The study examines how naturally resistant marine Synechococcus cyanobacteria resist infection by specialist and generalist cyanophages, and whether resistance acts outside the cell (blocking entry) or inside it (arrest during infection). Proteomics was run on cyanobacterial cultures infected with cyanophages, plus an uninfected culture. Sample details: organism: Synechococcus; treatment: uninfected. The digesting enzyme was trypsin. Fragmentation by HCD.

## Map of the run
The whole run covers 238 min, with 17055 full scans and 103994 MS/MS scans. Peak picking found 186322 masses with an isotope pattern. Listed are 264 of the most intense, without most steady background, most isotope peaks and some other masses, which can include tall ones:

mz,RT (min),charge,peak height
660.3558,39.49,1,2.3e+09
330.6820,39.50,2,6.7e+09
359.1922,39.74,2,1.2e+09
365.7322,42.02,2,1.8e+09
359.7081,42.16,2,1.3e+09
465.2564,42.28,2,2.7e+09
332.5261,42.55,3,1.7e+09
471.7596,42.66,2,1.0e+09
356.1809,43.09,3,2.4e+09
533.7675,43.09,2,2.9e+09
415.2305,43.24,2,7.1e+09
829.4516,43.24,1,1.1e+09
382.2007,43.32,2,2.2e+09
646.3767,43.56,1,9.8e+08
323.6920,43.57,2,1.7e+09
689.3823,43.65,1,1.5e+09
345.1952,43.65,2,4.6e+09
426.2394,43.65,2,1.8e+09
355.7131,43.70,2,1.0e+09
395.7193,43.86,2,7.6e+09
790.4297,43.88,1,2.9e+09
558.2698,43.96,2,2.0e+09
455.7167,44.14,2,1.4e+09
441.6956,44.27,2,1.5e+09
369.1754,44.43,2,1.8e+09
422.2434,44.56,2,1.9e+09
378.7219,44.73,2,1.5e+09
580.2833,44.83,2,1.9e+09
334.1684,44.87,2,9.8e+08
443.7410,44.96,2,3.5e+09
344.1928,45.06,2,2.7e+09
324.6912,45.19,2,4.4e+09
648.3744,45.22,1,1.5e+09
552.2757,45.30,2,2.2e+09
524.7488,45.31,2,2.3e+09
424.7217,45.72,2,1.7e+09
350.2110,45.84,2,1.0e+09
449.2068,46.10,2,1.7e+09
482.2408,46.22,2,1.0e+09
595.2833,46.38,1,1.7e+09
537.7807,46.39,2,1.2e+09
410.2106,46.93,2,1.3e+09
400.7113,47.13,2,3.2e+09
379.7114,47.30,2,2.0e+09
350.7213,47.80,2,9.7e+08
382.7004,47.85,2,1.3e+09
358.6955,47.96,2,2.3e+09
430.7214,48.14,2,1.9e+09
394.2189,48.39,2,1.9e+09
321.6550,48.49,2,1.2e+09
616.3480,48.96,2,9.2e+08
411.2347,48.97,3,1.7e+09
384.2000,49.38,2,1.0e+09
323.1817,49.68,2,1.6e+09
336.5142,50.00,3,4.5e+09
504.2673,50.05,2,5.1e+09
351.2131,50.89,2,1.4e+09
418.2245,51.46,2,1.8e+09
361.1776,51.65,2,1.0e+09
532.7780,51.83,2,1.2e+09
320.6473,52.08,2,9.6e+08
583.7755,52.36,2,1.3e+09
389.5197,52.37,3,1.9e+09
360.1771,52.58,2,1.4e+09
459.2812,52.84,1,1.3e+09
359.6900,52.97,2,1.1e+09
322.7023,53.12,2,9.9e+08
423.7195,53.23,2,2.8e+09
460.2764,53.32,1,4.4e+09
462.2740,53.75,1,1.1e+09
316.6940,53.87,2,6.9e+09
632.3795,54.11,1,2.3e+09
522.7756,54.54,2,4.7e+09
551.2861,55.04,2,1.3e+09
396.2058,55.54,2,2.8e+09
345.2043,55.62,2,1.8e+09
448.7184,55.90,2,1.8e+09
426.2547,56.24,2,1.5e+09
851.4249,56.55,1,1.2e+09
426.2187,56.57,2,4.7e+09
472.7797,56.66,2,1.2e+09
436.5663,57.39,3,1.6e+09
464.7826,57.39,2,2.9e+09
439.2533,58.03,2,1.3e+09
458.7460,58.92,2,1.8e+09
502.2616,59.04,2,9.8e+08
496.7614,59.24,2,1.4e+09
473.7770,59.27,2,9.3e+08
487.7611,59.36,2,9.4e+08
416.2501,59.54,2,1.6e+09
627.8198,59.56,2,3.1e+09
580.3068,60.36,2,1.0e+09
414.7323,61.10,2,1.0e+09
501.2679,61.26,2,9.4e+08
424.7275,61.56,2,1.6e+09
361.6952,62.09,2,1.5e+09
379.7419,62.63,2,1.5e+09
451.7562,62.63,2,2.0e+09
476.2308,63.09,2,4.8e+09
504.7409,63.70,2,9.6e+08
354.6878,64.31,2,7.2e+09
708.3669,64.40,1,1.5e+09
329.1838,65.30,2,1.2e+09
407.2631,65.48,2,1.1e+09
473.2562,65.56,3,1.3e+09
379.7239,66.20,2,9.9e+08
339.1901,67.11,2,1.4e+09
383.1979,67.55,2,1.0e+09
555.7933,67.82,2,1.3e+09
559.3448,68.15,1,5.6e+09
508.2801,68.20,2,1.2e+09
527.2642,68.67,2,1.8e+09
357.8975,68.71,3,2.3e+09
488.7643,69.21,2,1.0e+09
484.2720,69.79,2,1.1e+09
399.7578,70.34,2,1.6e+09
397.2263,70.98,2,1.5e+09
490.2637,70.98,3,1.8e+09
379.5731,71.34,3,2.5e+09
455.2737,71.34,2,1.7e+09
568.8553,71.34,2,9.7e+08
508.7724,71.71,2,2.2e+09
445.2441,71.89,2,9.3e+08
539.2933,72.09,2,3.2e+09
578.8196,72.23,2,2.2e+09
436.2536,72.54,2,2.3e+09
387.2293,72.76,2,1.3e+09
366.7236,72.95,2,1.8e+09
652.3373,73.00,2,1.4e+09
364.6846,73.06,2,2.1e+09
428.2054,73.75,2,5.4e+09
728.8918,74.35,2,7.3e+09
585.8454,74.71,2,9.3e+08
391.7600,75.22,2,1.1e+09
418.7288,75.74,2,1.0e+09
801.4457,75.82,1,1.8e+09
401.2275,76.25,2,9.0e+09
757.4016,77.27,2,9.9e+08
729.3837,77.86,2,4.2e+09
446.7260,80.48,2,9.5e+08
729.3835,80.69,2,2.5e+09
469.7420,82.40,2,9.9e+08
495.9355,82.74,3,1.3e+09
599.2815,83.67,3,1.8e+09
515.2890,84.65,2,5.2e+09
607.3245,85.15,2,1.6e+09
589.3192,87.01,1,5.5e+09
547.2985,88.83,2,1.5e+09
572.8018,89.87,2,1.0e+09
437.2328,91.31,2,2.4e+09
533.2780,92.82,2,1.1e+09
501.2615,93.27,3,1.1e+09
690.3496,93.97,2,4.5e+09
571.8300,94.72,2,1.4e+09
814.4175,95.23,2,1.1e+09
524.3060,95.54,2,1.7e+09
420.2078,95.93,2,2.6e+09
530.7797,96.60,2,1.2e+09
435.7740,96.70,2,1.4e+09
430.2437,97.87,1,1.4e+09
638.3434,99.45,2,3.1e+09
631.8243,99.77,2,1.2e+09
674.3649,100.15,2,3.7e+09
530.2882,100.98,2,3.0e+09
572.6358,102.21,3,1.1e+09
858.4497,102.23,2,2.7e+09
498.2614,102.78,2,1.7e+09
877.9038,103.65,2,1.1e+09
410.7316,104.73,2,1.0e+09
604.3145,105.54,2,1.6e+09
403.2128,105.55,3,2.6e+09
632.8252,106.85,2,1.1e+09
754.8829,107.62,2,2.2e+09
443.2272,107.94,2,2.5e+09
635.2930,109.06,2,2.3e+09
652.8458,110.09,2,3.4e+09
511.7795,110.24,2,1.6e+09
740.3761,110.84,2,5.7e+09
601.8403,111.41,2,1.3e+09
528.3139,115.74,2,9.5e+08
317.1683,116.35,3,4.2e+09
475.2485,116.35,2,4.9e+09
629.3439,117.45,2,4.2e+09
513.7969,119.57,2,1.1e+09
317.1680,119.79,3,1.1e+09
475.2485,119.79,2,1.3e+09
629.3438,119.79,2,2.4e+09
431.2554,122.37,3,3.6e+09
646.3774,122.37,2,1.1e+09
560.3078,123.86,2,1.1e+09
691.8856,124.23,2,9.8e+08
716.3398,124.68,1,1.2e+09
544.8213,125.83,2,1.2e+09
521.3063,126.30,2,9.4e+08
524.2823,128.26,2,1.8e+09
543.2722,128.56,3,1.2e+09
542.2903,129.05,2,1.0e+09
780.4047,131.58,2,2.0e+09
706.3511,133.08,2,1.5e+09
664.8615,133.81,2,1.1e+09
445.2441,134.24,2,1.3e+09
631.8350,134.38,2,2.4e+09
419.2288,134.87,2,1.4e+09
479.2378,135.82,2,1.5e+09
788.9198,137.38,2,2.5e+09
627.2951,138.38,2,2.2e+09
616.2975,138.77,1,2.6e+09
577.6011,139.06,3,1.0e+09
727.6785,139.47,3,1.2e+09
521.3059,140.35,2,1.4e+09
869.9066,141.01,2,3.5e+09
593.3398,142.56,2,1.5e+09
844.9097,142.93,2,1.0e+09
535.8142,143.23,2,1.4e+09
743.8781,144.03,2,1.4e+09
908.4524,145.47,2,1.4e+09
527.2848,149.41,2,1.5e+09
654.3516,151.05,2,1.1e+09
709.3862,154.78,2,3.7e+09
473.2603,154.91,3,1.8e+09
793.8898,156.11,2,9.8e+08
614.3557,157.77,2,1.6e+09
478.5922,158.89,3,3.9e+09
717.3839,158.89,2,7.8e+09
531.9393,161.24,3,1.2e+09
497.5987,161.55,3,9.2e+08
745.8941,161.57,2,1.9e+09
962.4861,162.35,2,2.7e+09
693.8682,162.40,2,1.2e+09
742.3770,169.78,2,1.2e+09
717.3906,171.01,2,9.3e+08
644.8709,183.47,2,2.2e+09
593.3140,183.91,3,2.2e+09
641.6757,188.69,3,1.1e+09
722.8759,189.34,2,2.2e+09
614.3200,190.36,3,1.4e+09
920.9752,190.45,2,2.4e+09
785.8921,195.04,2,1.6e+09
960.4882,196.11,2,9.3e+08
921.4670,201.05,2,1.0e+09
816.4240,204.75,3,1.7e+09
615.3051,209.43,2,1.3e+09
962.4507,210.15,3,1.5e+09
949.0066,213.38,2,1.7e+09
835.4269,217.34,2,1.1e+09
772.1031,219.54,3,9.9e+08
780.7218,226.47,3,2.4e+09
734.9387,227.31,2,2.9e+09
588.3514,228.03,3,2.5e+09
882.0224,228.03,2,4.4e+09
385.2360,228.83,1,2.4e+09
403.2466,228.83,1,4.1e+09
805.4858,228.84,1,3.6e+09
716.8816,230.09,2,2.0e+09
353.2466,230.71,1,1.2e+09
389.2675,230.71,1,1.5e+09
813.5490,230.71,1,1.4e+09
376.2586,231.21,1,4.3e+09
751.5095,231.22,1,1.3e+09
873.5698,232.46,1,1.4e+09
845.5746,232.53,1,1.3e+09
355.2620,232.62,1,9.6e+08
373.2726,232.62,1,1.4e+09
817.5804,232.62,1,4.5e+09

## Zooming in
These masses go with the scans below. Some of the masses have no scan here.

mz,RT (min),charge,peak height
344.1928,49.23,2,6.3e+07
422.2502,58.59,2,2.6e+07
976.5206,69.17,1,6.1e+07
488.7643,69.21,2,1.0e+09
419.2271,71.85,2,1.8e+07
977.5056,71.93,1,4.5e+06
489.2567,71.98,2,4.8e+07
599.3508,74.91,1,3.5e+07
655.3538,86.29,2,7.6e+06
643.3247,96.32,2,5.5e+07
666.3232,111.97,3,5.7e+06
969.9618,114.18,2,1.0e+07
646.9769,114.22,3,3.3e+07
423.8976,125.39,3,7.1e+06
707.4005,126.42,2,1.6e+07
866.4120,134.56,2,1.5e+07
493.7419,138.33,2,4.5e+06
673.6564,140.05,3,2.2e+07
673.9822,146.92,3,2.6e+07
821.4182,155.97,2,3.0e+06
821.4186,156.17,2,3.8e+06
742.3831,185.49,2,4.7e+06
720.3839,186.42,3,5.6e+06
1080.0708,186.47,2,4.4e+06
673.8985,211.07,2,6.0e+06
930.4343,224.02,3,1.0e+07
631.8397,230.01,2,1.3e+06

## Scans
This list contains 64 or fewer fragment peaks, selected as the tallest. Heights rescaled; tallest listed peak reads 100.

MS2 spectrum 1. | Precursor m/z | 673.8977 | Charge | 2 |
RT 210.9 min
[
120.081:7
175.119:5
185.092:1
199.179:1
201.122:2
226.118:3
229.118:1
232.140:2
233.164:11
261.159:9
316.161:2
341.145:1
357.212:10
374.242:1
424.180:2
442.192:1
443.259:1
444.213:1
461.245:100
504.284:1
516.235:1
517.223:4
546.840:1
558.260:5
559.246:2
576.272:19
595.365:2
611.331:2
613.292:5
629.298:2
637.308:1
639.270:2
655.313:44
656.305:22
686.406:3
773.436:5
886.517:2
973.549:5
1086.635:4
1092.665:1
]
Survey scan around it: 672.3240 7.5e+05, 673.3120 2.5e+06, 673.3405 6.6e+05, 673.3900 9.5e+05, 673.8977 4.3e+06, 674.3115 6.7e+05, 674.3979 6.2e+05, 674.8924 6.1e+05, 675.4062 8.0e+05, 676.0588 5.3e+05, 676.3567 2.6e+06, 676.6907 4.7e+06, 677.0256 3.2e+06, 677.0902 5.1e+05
Fragment ions: {"y6": 686.406, "y7": 773.436, "y8": 886.517, "y9": 973.549, "y10": 1086.635, "b2": 261.159, "b3": 374.242, "b4-H2O": 443.259, "a2": 233.164, "F immonium": 120.081}
Candidate: FLLSLSPSEILK
Estimated confidence: 90%

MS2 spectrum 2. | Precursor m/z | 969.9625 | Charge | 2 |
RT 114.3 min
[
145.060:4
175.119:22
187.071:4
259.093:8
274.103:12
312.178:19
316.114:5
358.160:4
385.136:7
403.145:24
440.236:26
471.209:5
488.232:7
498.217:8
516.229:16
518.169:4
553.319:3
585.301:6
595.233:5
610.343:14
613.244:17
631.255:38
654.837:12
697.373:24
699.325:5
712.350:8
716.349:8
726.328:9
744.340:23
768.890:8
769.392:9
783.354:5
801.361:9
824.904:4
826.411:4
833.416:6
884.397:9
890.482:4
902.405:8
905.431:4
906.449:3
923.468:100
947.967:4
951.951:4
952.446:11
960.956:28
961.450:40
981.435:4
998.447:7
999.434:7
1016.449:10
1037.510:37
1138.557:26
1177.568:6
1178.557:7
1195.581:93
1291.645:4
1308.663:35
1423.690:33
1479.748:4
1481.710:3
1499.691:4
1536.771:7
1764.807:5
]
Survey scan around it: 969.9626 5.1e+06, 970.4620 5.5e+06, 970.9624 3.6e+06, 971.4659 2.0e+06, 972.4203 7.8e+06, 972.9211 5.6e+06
Fragment ions: {"y1": 175.119, "y2": 312.178, "y3": 440.236, "y4": 553.319, "y5": 610.343, "y6": 697.373, "y7": 826.411, "y8": 923.468, "y9": 1037.510, "y10": 1138.557, "y11": 1195.581, "y12": 1308.663, "y12^2": 654.837, "y13": 1423.690, "y13^2": 712.350, "y14": 1536.771, "y14^2": 768.890, "y15^2": 833.416, "b2": 145.060, "b3": 274.103, "b4": 403.145, "b5": 516.229, "b6": 631.255, "b7": 744.340, "b8": 801.361, "b9": 902.405, "b10": 1016.449, "b15": 1499.691, "b17": 1764.807, "y8-NH3": 906.449, "y11-H2O": 1177.568, "y11-NH3": 1178.557, "y12-NH3": 1291.645, "y15-NH3^2": 824.904, "b4-H2O": 385.136, "b5-H2O": 498.217, "b6-H2O": 613.244, "b7-H2O": 726.328, "b8-H2O": 783.354, "b9-H2O": 884.397, "b10-H2O": 998.447, "a5": 488.232, "a7": 716.349, "precursor-H2O^2": 960.956, "precursor-NH3^2": 961.450, "int GE": 187.071, "int EE": 259.093, "int GEE": 316.114, "int ELD": 358.160, "y14^2+i": 769.392}
Candidate: SGEELDLGTNPESGIQHR
Estimated confidence: 99%

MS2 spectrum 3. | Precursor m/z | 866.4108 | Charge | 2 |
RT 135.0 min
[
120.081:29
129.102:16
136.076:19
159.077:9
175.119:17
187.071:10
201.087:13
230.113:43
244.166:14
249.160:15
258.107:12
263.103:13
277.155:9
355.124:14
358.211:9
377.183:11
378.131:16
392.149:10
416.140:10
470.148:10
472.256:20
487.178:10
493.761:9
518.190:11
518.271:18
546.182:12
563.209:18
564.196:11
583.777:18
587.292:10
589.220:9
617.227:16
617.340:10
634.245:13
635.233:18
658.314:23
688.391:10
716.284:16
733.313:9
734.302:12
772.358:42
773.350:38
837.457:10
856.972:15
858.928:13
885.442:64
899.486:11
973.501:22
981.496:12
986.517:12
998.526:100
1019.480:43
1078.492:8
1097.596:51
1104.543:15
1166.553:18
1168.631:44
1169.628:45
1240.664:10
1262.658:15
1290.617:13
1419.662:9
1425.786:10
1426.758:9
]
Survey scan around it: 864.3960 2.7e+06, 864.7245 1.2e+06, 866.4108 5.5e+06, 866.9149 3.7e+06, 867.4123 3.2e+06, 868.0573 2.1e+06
Fragment ions: {"y2": 244.166, "y3": 358.211, "y4": 472.256, "y6": 658.314, "y7": 772.358, "y8": 885.442, "y9": 998.526, "y10": 1097.596, "y11": 1168.631, "b2": 263.103, "b3": 378.131, "b5": 564.196, "b6": 635.233, "b7": 734.302, "y1-H2O": 129.102, "y9-NH3": 981.496, "b5-H2O": 546.182, "b6-H2O": 617.227, "b7-H2O": 716.284, "int N[Deamidated]A-CO": 159.077, "int N[Deamidated]A": 187.071, "int N[Deamidated]AA": 258.107, "F immonium": 120.081, "y11+i": 1169.628}
Candidate: FDDN[Deamidated]AAVIINADNNPK
Estimated confidence: 75%

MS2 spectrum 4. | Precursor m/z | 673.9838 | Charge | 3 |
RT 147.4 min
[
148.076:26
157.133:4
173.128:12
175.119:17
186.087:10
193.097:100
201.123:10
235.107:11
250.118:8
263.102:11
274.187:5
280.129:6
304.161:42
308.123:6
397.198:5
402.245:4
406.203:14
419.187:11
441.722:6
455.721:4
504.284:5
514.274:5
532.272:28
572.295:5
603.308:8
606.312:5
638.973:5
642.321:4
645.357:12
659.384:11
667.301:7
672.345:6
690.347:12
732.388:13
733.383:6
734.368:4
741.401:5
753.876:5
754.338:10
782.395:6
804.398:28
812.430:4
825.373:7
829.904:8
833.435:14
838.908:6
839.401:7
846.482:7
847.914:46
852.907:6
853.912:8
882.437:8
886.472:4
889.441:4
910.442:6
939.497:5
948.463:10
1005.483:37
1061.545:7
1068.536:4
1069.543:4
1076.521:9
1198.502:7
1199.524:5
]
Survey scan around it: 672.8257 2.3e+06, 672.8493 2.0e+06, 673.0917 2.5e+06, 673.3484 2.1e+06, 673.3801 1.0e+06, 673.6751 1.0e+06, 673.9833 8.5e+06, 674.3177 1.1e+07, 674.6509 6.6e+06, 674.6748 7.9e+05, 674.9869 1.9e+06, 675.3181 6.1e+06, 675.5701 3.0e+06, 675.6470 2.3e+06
Fragment ions: {"y1": 175.119, "y3": 402.245, "y6": 659.384, "b10": 1198.502}
Candidate: LTN[Deamidated]RFDYDGDYGTVLNR
Estimated confidence: 40%

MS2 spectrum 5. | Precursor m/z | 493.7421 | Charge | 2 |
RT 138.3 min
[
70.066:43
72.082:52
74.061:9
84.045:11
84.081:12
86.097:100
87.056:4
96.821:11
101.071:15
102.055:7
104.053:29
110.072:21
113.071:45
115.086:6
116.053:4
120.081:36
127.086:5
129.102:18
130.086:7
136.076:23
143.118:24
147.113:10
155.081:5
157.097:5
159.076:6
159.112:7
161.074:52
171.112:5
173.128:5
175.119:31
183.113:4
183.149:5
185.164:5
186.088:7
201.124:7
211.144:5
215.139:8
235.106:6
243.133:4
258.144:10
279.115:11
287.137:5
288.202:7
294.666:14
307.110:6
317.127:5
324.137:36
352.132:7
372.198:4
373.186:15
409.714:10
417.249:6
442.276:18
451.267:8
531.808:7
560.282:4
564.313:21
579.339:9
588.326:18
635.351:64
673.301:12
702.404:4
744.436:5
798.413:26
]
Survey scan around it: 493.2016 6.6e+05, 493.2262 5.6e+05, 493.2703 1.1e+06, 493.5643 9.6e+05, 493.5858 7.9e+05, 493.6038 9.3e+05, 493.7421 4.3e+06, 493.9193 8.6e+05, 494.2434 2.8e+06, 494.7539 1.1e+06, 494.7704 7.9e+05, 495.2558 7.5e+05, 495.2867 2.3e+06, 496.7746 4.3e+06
Fragment ions: {"y1": 175.119, "y3": 417.249, "y4": 564.313, "y5": 635.351, "y6": 798.413, "b2": 352.132, "y2-NH3": 287.137, "a1": 161.074, "a2": 324.137, "int LE-CO": 215.139, "int YA": 235.106, "int LE": 243.133, "E-H2O immonium": 84.045, "L/I immonium": 86.097, "E immonium": 102.055, "M immonium": 104.053, "F immonium": 120.081, "Y immonium": 136.076}
Candidate: [Carbamidomethyl]-MYAFLER
Estimated confidence: 70%
Competing matches: M[Carbamidomethyl]YAFLER - 20%
Too few site-determining ions to place the modification firmly.

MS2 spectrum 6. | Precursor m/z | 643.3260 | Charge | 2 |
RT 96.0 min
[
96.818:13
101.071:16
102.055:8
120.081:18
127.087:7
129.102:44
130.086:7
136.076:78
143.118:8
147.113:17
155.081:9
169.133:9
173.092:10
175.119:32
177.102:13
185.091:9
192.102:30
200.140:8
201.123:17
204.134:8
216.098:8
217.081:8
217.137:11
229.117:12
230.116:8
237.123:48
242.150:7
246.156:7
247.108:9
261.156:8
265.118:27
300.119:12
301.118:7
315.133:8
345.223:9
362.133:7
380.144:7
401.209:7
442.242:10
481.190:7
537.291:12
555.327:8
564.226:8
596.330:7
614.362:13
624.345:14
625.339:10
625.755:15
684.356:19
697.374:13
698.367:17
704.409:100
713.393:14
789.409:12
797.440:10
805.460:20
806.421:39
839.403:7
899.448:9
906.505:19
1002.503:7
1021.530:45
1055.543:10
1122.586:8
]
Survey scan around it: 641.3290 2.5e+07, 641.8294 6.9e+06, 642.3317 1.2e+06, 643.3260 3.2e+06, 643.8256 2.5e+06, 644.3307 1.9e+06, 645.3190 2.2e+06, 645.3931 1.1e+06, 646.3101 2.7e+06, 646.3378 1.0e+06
Fragment ions: {"y1": 175.119, "y2": 246.156, "y3": 345.223, "y6": 704.409, "y7": 805.460, "y8": 906.505, "y9": 1021.530, "y10": 1122.586, "b2": 265.118, "b3": 380.144, "b4": 481.190, "b2-H2O": 247.108, "b3-H2O": 362.133, "b5-H2O": 564.226, "a2": 237.123, "int TD": 217.081, "Y immonium": 136.076}
Candidate: YTDTTPYVVAR
Estimated confidence: 99%

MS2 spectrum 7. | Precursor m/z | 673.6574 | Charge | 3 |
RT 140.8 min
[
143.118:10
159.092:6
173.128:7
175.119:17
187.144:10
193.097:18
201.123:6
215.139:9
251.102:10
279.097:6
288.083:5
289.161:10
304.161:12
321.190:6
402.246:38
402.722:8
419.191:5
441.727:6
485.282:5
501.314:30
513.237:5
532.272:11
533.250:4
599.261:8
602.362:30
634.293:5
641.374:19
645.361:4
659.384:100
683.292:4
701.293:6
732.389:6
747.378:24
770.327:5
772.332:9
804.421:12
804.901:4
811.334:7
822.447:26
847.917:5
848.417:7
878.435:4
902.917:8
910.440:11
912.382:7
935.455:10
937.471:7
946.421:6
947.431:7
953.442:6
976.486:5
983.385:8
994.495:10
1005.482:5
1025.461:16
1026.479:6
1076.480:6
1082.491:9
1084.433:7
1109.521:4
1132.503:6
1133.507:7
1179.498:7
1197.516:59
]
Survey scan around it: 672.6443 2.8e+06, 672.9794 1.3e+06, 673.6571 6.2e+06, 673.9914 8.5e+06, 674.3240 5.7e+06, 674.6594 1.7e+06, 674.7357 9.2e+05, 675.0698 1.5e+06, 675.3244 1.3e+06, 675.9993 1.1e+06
Fragment ions: {"y1": 175.119, "y2": 289.161, "y3": 402.246, "y4": 501.314, "y5": 602.362, "y6": 659.384, "y7": 822.447, "y8": 937.471, "y9": 994.495, "y10": 1109.521, "y15^2": 902.917, "y16^2": 953.442, "b2": 215.139, "b4": 485.282, "b6": 747.378, "b7": 910.440, "b8": 1025.461, "b8^2": 513.237, "b9": 1082.491, "b10": 1197.516, "b10^2": 599.261, "y6-H2O": 641.374, "y6-H2O^2": 321.190, "y7-H2O^2": 402.722, "y9-H2O": 976.486, "b10-H2O": 1179.498, "a2": 187.144, "int TV-CO": 173.128, "int TV": 201.123, "int DY-CO": 251.102, "int DY": 279.097, "int DGD": 288.083, "int NRFD": 533.250}
Candidate: LTNRFDYDGDYGTVLNR
Estimated confidence: 99%

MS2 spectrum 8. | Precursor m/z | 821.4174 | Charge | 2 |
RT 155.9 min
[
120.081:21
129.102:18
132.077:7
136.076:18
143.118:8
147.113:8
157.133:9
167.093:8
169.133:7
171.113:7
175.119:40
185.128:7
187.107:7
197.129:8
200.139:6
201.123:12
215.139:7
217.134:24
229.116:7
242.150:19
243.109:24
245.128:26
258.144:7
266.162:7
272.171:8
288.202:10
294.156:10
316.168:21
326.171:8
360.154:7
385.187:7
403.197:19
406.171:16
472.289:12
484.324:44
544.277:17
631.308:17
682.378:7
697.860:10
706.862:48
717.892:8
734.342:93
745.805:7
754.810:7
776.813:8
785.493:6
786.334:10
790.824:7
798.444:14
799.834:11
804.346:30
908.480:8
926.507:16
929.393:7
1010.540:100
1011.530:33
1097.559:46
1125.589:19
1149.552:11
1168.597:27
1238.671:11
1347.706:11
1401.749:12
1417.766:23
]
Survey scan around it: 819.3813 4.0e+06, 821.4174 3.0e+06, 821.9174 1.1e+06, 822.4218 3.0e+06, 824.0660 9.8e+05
Fragment ions: {"y1": 175.119, "y2": 288.202, "y4": 484.324, "y7": 798.444, "y10": 1097.559, "y11": 1168.597, "y13^2": 706.862, "b2": 229.116, "b3": 326.171, "b5": 544.277, "b6": 631.308, "y13-H2O^2": 697.860, "a2": 201.123, "int PFA": 316.168, "int DPF": 360.154, "int PFAS": 403.197, "F immonium": 120.081}
Candidate: LDPFASPDQADPVLR picked at isotope +1
Estimated confidence: 99%

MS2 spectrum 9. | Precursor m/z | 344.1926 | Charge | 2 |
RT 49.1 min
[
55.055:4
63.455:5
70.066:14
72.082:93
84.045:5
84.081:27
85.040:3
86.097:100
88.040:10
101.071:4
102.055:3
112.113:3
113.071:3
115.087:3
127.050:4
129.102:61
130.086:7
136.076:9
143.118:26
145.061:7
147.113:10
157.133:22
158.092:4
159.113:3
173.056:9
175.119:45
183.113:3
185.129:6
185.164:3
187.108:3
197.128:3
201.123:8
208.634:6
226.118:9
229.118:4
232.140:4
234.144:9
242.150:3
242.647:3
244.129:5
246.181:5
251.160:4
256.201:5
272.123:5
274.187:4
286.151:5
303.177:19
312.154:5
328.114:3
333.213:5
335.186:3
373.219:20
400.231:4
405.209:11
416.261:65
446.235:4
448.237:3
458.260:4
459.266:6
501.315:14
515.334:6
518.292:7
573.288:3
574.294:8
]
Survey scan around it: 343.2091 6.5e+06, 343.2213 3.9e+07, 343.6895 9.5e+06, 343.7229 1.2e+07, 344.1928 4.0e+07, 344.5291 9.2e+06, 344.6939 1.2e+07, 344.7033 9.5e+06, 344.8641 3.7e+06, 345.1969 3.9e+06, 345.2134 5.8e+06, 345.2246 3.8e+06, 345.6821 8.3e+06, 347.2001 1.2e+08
Fragment ions: {"y1": 175.119, "y2": 274.187, "y4": 446.235, "b3": 242.150, "y1-NH3": 158.092, "a2": 101.071, "precursor-H2O^2": 335.186, "int DGV": 272.123, "V immonium": 72.082, "L/I immonium": 86.097, "D immonium": 88.040}
Candidate: GAIDGVR
Estimated confidence: 30%
Competing matches: LGDVAGR - 10%
The evidence is split between these peptides.

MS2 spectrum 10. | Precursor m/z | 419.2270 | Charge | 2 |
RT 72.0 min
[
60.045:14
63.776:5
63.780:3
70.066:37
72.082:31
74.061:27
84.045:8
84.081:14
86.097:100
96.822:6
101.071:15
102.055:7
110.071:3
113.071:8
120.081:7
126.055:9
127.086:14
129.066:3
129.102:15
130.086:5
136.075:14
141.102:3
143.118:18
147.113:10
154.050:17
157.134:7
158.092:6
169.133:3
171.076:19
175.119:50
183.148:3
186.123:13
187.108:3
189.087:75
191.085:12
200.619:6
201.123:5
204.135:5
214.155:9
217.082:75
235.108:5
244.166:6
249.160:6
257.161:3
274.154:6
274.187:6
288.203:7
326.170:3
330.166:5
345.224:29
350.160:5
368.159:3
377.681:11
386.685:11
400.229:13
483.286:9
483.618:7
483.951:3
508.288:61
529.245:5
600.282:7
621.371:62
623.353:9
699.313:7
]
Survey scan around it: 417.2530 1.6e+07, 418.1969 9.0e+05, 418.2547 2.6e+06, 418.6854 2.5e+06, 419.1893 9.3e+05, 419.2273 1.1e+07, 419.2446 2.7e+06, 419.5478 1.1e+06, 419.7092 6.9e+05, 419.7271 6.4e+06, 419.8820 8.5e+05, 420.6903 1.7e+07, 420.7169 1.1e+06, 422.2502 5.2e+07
Fragment ions: {"y1": 175.119, "y2": 274.187, "y3": 345.224, "y4": 508.288, "y5": 621.371, "b2": 217.082, "b3": 330.166, "y1-NH3": 158.092, "y2-NH3": 257.161, "a1": 60.045, "a2": 189.087, "int YA": 235.108, "V immonium": 72.082, "E-H2O immonium": 84.045, "L/I immonium": 86.097, "E immonium": 102.055, "Y immonium": 136.075}
Candidate: SELYAVR
Estimated confidence: 99%

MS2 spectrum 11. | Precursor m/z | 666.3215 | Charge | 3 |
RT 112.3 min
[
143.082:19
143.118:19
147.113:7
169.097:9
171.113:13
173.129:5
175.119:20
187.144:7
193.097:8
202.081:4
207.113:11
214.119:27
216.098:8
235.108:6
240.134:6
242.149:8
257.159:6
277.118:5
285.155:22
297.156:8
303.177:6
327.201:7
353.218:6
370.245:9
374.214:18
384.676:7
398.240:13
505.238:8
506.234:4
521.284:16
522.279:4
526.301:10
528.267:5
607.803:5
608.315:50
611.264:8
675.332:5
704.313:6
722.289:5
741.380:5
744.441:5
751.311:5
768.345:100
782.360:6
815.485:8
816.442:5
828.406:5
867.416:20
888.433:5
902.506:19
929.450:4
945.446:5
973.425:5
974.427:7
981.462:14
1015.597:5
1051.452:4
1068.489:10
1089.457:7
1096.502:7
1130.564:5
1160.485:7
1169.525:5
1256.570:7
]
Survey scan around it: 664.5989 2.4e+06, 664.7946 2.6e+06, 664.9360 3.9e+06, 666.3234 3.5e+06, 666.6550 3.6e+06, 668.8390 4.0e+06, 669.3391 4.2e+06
Fragment ions: {"y1": 175.119, "y2": 303.177, "y3": 374.214, "y4": 521.284, "y5": 608.315, "y6": 768.345, "y6^2": 384.676, "y7": 867.416, "y8": 981.462, "y9": 1068.489, "y10": 1169.525, "y11": 1256.570, "b2": 143.082, "b3": 214.119, "b4": 285.155, "b5": 398.240, "b6": 526.301, "b8": 741.380, "y6-NH3": 751.311, "y9-NH3": 1051.452, "a4": 257.159, "a5": 370.245, "int SN": 202.081, "int SF-CO": 207.113, "int QS": 216.098, "int SF": 235.108, "int LQ": 242.149, "int AAAL": 327.201}
Candidate: AAAALQSQSTSNVC[Carbamidomethyl]SFAQR
Estimated confidence: 99%

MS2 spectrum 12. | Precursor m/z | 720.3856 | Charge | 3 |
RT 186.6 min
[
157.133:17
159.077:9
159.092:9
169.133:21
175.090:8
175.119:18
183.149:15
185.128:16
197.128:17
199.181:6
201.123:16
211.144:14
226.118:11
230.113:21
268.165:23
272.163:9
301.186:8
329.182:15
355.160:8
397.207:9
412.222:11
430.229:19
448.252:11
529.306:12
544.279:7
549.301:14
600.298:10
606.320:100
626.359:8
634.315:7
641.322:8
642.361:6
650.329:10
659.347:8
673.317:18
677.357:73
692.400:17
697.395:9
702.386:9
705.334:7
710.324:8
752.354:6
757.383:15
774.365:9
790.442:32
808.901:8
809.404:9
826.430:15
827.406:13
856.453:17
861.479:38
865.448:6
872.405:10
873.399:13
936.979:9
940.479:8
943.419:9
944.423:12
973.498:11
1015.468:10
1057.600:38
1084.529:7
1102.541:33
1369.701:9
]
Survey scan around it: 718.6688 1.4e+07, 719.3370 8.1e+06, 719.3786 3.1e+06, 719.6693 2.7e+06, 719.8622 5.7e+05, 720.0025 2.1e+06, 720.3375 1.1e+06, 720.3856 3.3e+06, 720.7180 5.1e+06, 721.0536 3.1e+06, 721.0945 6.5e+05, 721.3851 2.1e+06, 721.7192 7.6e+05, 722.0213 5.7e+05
Fragment ions: {"y1": 175.119, "y4": 448.252, "y5": 549.301, "y6": 606.320, "y7": 677.357, "y8": 790.442, "y9": 861.479, "y11": 1057.600, "y11^2": 529.306, "b2": 159.077, "b3": 230.113, "b4": 329.182, "b5": 430.229, "b9": 826.430, "b10": 973.498, "b11": 1102.541, "b14": 1369.701, "y7-H2O": 659.347, "y17-H2O^2": 856.453, "b5-H2O": 412.222, "b11-H2O": 1084.529, "a4": 301.186, "int AL-CO": 157.133, "int PV-CO": 169.133, "int AL": 185.128, "int PV": 197.128, "int VT": 201.123, "int PVA": 268.165, "int PVAE": 397.207, "int PVAEF": 544.279, "int PVAEFE": 673.317}
Candidate: TGAVTPVAEFEPVALAGTSVSR
Estimated confidence: 99%

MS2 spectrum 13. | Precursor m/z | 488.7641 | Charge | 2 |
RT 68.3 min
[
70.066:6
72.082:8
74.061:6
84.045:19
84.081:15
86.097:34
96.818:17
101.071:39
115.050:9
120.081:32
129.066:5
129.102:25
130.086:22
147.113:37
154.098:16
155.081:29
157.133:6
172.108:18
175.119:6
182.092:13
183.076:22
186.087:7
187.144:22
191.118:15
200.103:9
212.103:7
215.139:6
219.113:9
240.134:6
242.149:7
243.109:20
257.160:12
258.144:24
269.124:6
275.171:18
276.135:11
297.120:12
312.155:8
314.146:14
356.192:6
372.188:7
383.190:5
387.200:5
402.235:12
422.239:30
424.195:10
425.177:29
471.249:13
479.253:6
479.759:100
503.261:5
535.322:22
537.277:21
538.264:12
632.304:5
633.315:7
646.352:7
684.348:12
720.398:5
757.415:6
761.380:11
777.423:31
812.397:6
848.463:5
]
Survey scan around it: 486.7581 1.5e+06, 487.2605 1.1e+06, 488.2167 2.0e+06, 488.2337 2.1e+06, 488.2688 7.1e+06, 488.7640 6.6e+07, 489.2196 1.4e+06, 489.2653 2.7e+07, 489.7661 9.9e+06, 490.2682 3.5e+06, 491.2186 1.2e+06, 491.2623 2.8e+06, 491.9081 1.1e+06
Fragment ions: {"y1": 147.113, "y2": 275.171, "y3": 422.239, "y4": 535.322, "y6": 720.398, "y7": 777.423, "y8": 848.463, "b2": 200.103, "b4": 314.146, "y1-H2O": 129.102, "y1-NH3": 130.086, "y2-H2O": 257.160, "y2-NH3": 258.144, "y5-NH3": 646.352, "b2-H2O": 182.092, "b2-NH3": 183.076, "b4-NH3": 297.120, "b5-H2O": 424.195, "b5-NH3": 425.177, "b6-H2O": 537.277, "b6-NH3": 538.264, "b7-H2O": 684.348, "b8-H2O": 812.397, "a1": 101.071, "a2": 172.108, "precursor-H2O^2": 479.759, "int GG": 115.050, "int AG": 129.066, "int GQ": 186.087, "int QL": 242.149, "int GGQ": 243.109, "int FQ": 276.135, "int GGQL": 356.192, "Q-NH3 immonium": 84.045, "K-NH3 immonium": 84.081, "L/I immonium": 86.097, "F immonium": 120.081}
Candidate: QAGGQLFQK
Estimated confidence: 99%

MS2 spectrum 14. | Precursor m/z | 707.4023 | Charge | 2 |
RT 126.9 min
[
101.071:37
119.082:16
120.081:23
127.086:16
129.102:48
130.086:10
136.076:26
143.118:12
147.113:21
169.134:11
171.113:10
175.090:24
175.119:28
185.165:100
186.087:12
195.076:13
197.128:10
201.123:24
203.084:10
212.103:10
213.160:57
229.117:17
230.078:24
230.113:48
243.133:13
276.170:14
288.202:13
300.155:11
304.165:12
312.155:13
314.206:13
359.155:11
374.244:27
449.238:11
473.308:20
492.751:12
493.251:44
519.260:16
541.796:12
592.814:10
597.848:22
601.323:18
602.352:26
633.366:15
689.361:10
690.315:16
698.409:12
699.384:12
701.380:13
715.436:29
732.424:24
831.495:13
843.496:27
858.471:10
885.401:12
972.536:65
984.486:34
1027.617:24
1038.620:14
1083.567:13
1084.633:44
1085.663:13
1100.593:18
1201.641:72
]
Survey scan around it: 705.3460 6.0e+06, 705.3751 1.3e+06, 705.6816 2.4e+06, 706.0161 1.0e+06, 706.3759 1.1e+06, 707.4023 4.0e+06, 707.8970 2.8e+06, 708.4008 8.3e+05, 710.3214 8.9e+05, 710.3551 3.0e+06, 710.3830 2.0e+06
Fragment ions: {"y1": 147.113, "y4": 374.244, "y5": 473.308, "y6": 602.352, "y7": 715.436, "y8": 843.496, "y9": 972.536, "y10": 1100.593, "y11": 1201.641, "y11^2": 601.323, "b2": 213.160, "b3": 314.206, "y1-H2O": 129.102, "y1-NH3": 130.086, "y10-NH3": 1083.567, "y10-H2O^2": 541.796, "y11-NH3^2": 592.814, "a2": 185.165, "int TQE": 359.155, "Q immonium": 101.071}
Candidate: IVTQEQLEVGGLK
Estimated confidence: 99%

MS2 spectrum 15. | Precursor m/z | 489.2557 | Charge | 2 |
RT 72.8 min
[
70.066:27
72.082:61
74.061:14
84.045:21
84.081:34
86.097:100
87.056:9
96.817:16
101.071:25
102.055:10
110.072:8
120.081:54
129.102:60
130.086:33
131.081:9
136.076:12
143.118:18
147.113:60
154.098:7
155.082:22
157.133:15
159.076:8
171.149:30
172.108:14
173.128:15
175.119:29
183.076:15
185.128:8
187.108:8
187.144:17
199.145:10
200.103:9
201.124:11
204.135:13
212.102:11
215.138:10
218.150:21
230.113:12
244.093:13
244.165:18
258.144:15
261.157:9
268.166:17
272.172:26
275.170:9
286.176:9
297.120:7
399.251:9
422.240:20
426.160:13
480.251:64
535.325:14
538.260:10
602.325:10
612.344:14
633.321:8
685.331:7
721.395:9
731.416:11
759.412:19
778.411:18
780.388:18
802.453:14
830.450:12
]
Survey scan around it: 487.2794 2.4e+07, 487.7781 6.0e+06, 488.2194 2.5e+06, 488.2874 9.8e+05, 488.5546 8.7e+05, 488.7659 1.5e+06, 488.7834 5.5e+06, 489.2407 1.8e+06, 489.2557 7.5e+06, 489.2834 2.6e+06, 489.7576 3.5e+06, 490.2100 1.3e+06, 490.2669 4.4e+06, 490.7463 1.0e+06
Relative to scan 13, this peptide measures about 0.98 Da heavier. Recurring here: scan 13's b2, y1, y2, y3 and y4. Moved by the same mass: that scan's y6 to 721.395, y7 to 778.411.
Fragment ions: {"y1": 147.113, "y2": 275.170, "y3": 422.240, "y4": 535.325, "y4^2": 268.166, "y6": 721.395, "y7": 778.411, "b2": 200.103, "y1-H2O": 129.102, "y1-NH3": 130.086, "y2-NH3": 258.144, "b2-NH3": 183.076, "b4-NH3": 297.120, "b5-NH3": 426.160, "b6-H2O": 538.260, "b7-H2O": 685.331, "a1": 101.071, "a2": 172.108, "precursor-H2O^2": 480.251, "int GGQ[Deamidated]": 244.093, "int LF": 261.157, "Q-NH3 immonium": 84.045, "K-NH3 immonium": 84.081, "L/I immonium": 86.097, "F immonium": 120.081}
Candidate: QAGGQ[Deamidated]LFQK
Estimated confidence: 98%

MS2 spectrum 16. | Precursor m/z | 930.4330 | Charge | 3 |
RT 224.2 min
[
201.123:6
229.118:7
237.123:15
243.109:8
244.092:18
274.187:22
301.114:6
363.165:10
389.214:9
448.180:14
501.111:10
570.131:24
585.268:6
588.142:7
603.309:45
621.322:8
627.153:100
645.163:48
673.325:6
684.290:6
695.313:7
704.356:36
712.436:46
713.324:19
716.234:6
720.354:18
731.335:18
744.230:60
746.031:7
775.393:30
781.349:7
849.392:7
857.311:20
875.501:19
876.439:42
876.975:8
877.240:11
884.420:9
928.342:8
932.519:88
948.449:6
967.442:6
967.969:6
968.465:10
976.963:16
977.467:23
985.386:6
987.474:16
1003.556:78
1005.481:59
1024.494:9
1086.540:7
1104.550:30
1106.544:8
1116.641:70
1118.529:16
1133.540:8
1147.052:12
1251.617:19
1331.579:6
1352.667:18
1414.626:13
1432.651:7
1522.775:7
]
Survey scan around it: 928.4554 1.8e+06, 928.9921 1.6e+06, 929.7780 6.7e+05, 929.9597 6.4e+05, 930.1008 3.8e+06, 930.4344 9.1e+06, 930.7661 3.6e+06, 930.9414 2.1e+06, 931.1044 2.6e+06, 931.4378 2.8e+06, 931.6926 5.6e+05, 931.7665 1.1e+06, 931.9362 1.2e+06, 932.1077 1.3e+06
Fragment ions: {"y6": 720.354, "y7": 849.392, "y16^2": 967.969, "b9": 968.465, "y17-H2O^2": 987.474, "a2": 237.123}
Candidate: TYDTFIGGLHSLYN[Deamidated]DLEEPPESYK
Estimated confidence: 40%
Competing matches: TYDTFIGGLHSLYNDLEEPPESYK picked at isotope +1 - 10%
A deamidated peptide is hard to tell from a heavier isotope of the unmodified one.

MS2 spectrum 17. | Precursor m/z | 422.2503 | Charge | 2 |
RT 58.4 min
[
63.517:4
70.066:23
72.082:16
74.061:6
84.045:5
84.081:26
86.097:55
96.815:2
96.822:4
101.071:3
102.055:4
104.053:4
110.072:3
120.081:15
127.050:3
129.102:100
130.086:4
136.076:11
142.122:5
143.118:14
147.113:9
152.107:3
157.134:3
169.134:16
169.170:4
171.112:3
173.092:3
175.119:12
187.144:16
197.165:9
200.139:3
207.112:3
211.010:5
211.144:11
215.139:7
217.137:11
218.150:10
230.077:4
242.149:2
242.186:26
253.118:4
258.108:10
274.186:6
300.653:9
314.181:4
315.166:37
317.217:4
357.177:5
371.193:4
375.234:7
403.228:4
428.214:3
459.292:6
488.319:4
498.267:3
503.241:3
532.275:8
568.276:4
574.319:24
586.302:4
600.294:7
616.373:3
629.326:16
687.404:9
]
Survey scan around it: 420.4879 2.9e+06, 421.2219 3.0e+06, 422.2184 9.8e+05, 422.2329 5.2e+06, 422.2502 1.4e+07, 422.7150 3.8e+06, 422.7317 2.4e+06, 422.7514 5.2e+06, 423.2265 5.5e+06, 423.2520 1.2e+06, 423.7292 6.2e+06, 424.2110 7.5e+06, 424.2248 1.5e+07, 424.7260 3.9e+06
Fragment ions: {"y1": 147.113, "y2": 218.150, "y3": 317.217, "y5": 459.292, "y6": 574.319, "y7": 687.404, "y1-NH3": 130.086, "y2-H2O": 200.139, "a1": 129.102, "a2": 242.186, "int AV-CO": 143.118, "int AV": 171.112, "int AAV": 242.149, "int DAA": 258.108, "int DAAV": 357.177, "int LDAA": 371.193, "V immonium": 72.082, "K-NH3 immonium": 84.081, "L/I immonium": 86.097}
Candidate: [Carbamidomethyl]-VLDAAVAK
Estimated confidence: 75%

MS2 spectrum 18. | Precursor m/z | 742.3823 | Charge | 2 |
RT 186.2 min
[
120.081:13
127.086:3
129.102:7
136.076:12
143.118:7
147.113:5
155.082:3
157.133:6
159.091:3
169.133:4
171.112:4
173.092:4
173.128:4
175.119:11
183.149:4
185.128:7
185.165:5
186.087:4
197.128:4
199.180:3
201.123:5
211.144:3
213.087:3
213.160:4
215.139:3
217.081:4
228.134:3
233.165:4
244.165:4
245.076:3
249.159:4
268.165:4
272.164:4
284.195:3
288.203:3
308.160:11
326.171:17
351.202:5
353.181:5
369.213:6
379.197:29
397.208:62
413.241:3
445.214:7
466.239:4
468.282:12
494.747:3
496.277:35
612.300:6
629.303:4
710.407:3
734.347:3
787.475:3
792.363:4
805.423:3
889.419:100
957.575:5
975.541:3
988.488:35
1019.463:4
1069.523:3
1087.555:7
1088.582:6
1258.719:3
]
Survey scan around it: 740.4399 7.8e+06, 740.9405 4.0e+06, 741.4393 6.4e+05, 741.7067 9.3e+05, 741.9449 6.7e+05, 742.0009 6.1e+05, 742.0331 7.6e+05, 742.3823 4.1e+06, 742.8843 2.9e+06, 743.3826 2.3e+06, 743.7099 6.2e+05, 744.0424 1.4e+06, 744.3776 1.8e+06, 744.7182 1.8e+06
Fragment ions: {"y1": 175.119, "y4": 466.239, "y5": 629.303, "y6": 792.363, "y7": 889.419, "y7^2": 445.214, "y8": 988.488, "y8^2": 494.747, "y9": 1087.555, "b3": 326.171, "b4": 397.208, "b5": 496.277, "b3-H2O": 308.160, "b4-H2O": 379.197, "a2": 197.128, "a4": 369.213, "a5": 468.282, "int AV-CO": 143.118, "int TA-H2O": 155.082, "int AV": 171.112, "int TA": 173.092, "int IT": 215.139, "Y immonium": 136.076}
Candidate: [Gln->pyro-Glu]-QITAVVPYYGYAR
Estimated confidence: 99%

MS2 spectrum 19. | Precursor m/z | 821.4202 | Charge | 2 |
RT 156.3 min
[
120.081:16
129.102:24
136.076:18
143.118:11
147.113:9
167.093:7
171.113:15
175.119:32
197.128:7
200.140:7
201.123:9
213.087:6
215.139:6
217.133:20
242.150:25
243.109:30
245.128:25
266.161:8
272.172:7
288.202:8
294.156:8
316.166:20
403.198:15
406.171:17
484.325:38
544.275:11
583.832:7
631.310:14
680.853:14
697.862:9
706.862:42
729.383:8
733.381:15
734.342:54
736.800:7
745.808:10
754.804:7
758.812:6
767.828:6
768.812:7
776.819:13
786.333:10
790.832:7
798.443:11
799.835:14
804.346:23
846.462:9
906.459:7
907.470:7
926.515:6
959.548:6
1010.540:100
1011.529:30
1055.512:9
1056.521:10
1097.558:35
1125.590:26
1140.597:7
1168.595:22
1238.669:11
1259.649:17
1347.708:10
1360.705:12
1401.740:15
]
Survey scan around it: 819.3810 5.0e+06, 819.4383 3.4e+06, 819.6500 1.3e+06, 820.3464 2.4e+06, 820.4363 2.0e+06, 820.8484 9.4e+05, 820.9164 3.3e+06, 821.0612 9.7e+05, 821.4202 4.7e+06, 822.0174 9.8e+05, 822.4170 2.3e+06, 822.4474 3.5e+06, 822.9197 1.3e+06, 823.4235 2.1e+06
Fragment ions: {"y1": 175.119, "y2": 288.202, "y4": 484.325, "y7": 798.443, "y10": 1097.558, "y11": 1168.595, "y13^2": 706.862, "b5": 544.275, "b6": 631.310, "y13-H2O^2": 697.862, "a2": 201.123, "int PFA": 316.166, "int PFAS": 403.198, "F immonium": 120.081}
Candidate: LDPFASPDQADPVLR picked at isotope +1
Estimated confidence: 99%

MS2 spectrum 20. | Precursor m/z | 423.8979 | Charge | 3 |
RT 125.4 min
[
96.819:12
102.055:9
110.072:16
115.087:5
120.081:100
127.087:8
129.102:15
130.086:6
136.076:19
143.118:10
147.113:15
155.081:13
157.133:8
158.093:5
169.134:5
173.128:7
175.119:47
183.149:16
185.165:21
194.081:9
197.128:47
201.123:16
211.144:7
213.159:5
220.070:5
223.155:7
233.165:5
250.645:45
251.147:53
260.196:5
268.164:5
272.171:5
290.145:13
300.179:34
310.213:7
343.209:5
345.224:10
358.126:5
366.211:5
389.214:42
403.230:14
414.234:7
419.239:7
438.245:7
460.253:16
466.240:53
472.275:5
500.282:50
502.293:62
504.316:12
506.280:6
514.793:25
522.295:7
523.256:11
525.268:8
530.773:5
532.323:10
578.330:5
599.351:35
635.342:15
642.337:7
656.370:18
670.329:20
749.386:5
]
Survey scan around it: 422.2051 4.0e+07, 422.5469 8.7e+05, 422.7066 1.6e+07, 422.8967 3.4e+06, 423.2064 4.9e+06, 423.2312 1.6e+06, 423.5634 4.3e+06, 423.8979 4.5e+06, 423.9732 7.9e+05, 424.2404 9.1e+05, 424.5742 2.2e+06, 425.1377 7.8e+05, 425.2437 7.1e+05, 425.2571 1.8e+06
Fragment ions: {"y1": 175.119, "y2": 290.145, "y3": 389.214, "y4": 502.293, "y5": 599.351, "y5^2": 300.179, "y6": 656.370, "b2": 251.147, "b5": 466.240, "b7": 670.329, "y1-NH3": 158.093, "a2": 223.155, "a5": 438.245, "a7": 642.337, "int GP-CO": 127.087, "int GP": 155.081, "int LS-CO": 173.128, "int PL-CO": 183.149, "int LV-CO": 185.165, "int LS": 201.123, "int PL": 211.144, "int LV": 213.159, "int GPL": 268.164, "int PLV": 310.213, "H immonium": 110.072, "F immonium": 120.081}
Candidate: HLSGAFGPLVDR picked at isotope +1
Estimated confidence: 99%

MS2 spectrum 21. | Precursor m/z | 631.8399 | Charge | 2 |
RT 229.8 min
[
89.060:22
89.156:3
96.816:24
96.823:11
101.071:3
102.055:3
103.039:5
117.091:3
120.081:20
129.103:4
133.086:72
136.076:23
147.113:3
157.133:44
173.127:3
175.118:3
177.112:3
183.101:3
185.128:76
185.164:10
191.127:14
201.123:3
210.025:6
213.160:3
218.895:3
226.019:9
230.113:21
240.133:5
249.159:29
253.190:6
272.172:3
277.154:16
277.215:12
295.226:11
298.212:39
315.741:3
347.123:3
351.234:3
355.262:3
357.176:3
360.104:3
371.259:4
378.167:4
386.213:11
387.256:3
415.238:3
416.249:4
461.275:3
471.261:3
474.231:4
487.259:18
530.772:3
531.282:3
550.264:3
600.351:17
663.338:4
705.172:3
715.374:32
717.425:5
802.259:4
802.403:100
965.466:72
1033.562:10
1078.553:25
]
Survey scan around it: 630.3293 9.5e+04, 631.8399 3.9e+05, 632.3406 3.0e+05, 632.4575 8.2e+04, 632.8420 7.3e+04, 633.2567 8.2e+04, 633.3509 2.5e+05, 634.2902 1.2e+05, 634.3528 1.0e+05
Fragment ions: {"y3": 230.113, "y4": 386.213, "y5": 487.259, "y7": 715.374, "y8": 802.403, "y9": 965.466, "y10": 1078.553, "b2": 185.128, "b3": 298.212, "b4": 461.275, "b6": 663.338, "b9": 1033.562, "y9-H2O^2": 474.231, "y10-H2O^2": 530.772, "a2": 157.133, "int LY-CO": 249.159, "int LY": 277.154, "Y immonium": 136.076}
Candidate: ALLYSDITRPGG
Estimated confidence: 99%

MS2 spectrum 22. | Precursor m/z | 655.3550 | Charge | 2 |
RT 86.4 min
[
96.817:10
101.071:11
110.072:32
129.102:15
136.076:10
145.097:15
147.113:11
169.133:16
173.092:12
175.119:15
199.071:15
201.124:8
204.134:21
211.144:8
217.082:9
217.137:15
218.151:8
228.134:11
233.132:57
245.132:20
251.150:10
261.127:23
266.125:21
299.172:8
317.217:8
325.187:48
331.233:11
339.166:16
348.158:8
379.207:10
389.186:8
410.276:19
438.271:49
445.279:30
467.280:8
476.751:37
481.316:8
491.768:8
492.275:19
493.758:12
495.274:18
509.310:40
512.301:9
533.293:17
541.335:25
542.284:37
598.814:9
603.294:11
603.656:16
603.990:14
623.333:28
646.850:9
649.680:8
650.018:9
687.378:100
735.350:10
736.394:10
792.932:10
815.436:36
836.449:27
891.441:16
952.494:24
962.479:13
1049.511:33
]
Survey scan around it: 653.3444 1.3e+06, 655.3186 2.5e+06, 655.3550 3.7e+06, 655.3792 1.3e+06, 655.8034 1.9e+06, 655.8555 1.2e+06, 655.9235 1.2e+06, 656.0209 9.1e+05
Fragment ions: {"y1": 175.119, "y7": 687.378, "y8": 815.436, "y9": 952.494, "y9^2": 476.751, "y10^2": 533.293, "y11^2": 598.814, "b2": 245.132, "b4": 495.274, "b5": 623.333, "a2": 217.137, "a4": 467.280, "int LGG": 228.134, "int PLGG": 325.187, "int IHQ": 379.207, "Q immonium": 101.071, "H immonium": 110.072}
Candidate: IMIHQPLGGTSR
Estimated confidence: 99%
Looks chimeric with: M[Oxidation]ISAGVDSSDLAK (2+, m/z 655.32): y1 147.113, y2 218.151, b2 261.127, y3 331.233, b3 348.158, y7 735.350, y9 891.441, y10 962.479, y11 1049.511

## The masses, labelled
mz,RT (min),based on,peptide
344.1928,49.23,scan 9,GAIDGVR (only a guess)
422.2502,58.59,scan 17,[Carbamidomethyl]-VLDAAVAK (uncertain)
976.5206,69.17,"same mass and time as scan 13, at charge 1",QAGGQLFQK
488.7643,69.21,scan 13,QAGGQLFQK
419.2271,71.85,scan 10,SELYAVR
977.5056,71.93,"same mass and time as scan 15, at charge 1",QAGGQ[Deamidated]LFQK
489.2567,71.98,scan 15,QAGGQ[Deamidated]LFQK
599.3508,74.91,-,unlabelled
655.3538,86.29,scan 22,IMIHQPLGGTSR
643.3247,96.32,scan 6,YTDTTPYVVAR
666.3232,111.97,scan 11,AAAALQSQSTSNVC[Carbamidomethyl]SFAQR
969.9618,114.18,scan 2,SGEELDLGTNPESGIQHR
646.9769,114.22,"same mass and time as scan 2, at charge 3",SGEELDLGTNPESGIQHR
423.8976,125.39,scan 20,HLSGAFGPLVDR picked at isotope +1
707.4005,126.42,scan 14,IVTQEQLEVGGLK
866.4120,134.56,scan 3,FDDN[Deamidated]AAVIINADNNPK (uncertain)
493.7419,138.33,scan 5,[Carbamidomethyl]-MYAFLER (site uncertain)
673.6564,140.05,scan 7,LTNRFDYDGDYGTVLNR
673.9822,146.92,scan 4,LTN[Deamidated]RFDYDGDYGTVLNR (only a guess)
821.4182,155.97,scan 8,LDPFASPDQADPVLR picked at isotope +1
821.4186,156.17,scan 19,LDPFASPDQADPVLR picked at isotope +1
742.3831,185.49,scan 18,[Gln->pyro-Glu]-QITAVVPYYGYAR
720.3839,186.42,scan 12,TGAVTPVAEFEPVALAGTSVSR
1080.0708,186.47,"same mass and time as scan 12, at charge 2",TGAVTPVAEFEPVALAGTSVSR
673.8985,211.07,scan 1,FLLSLSPSEILK
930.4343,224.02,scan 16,TYDTFIGGLHSLYN[Deamidated]DLEEPPESYK (only a guess)
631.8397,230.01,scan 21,ALLYSDITRPGG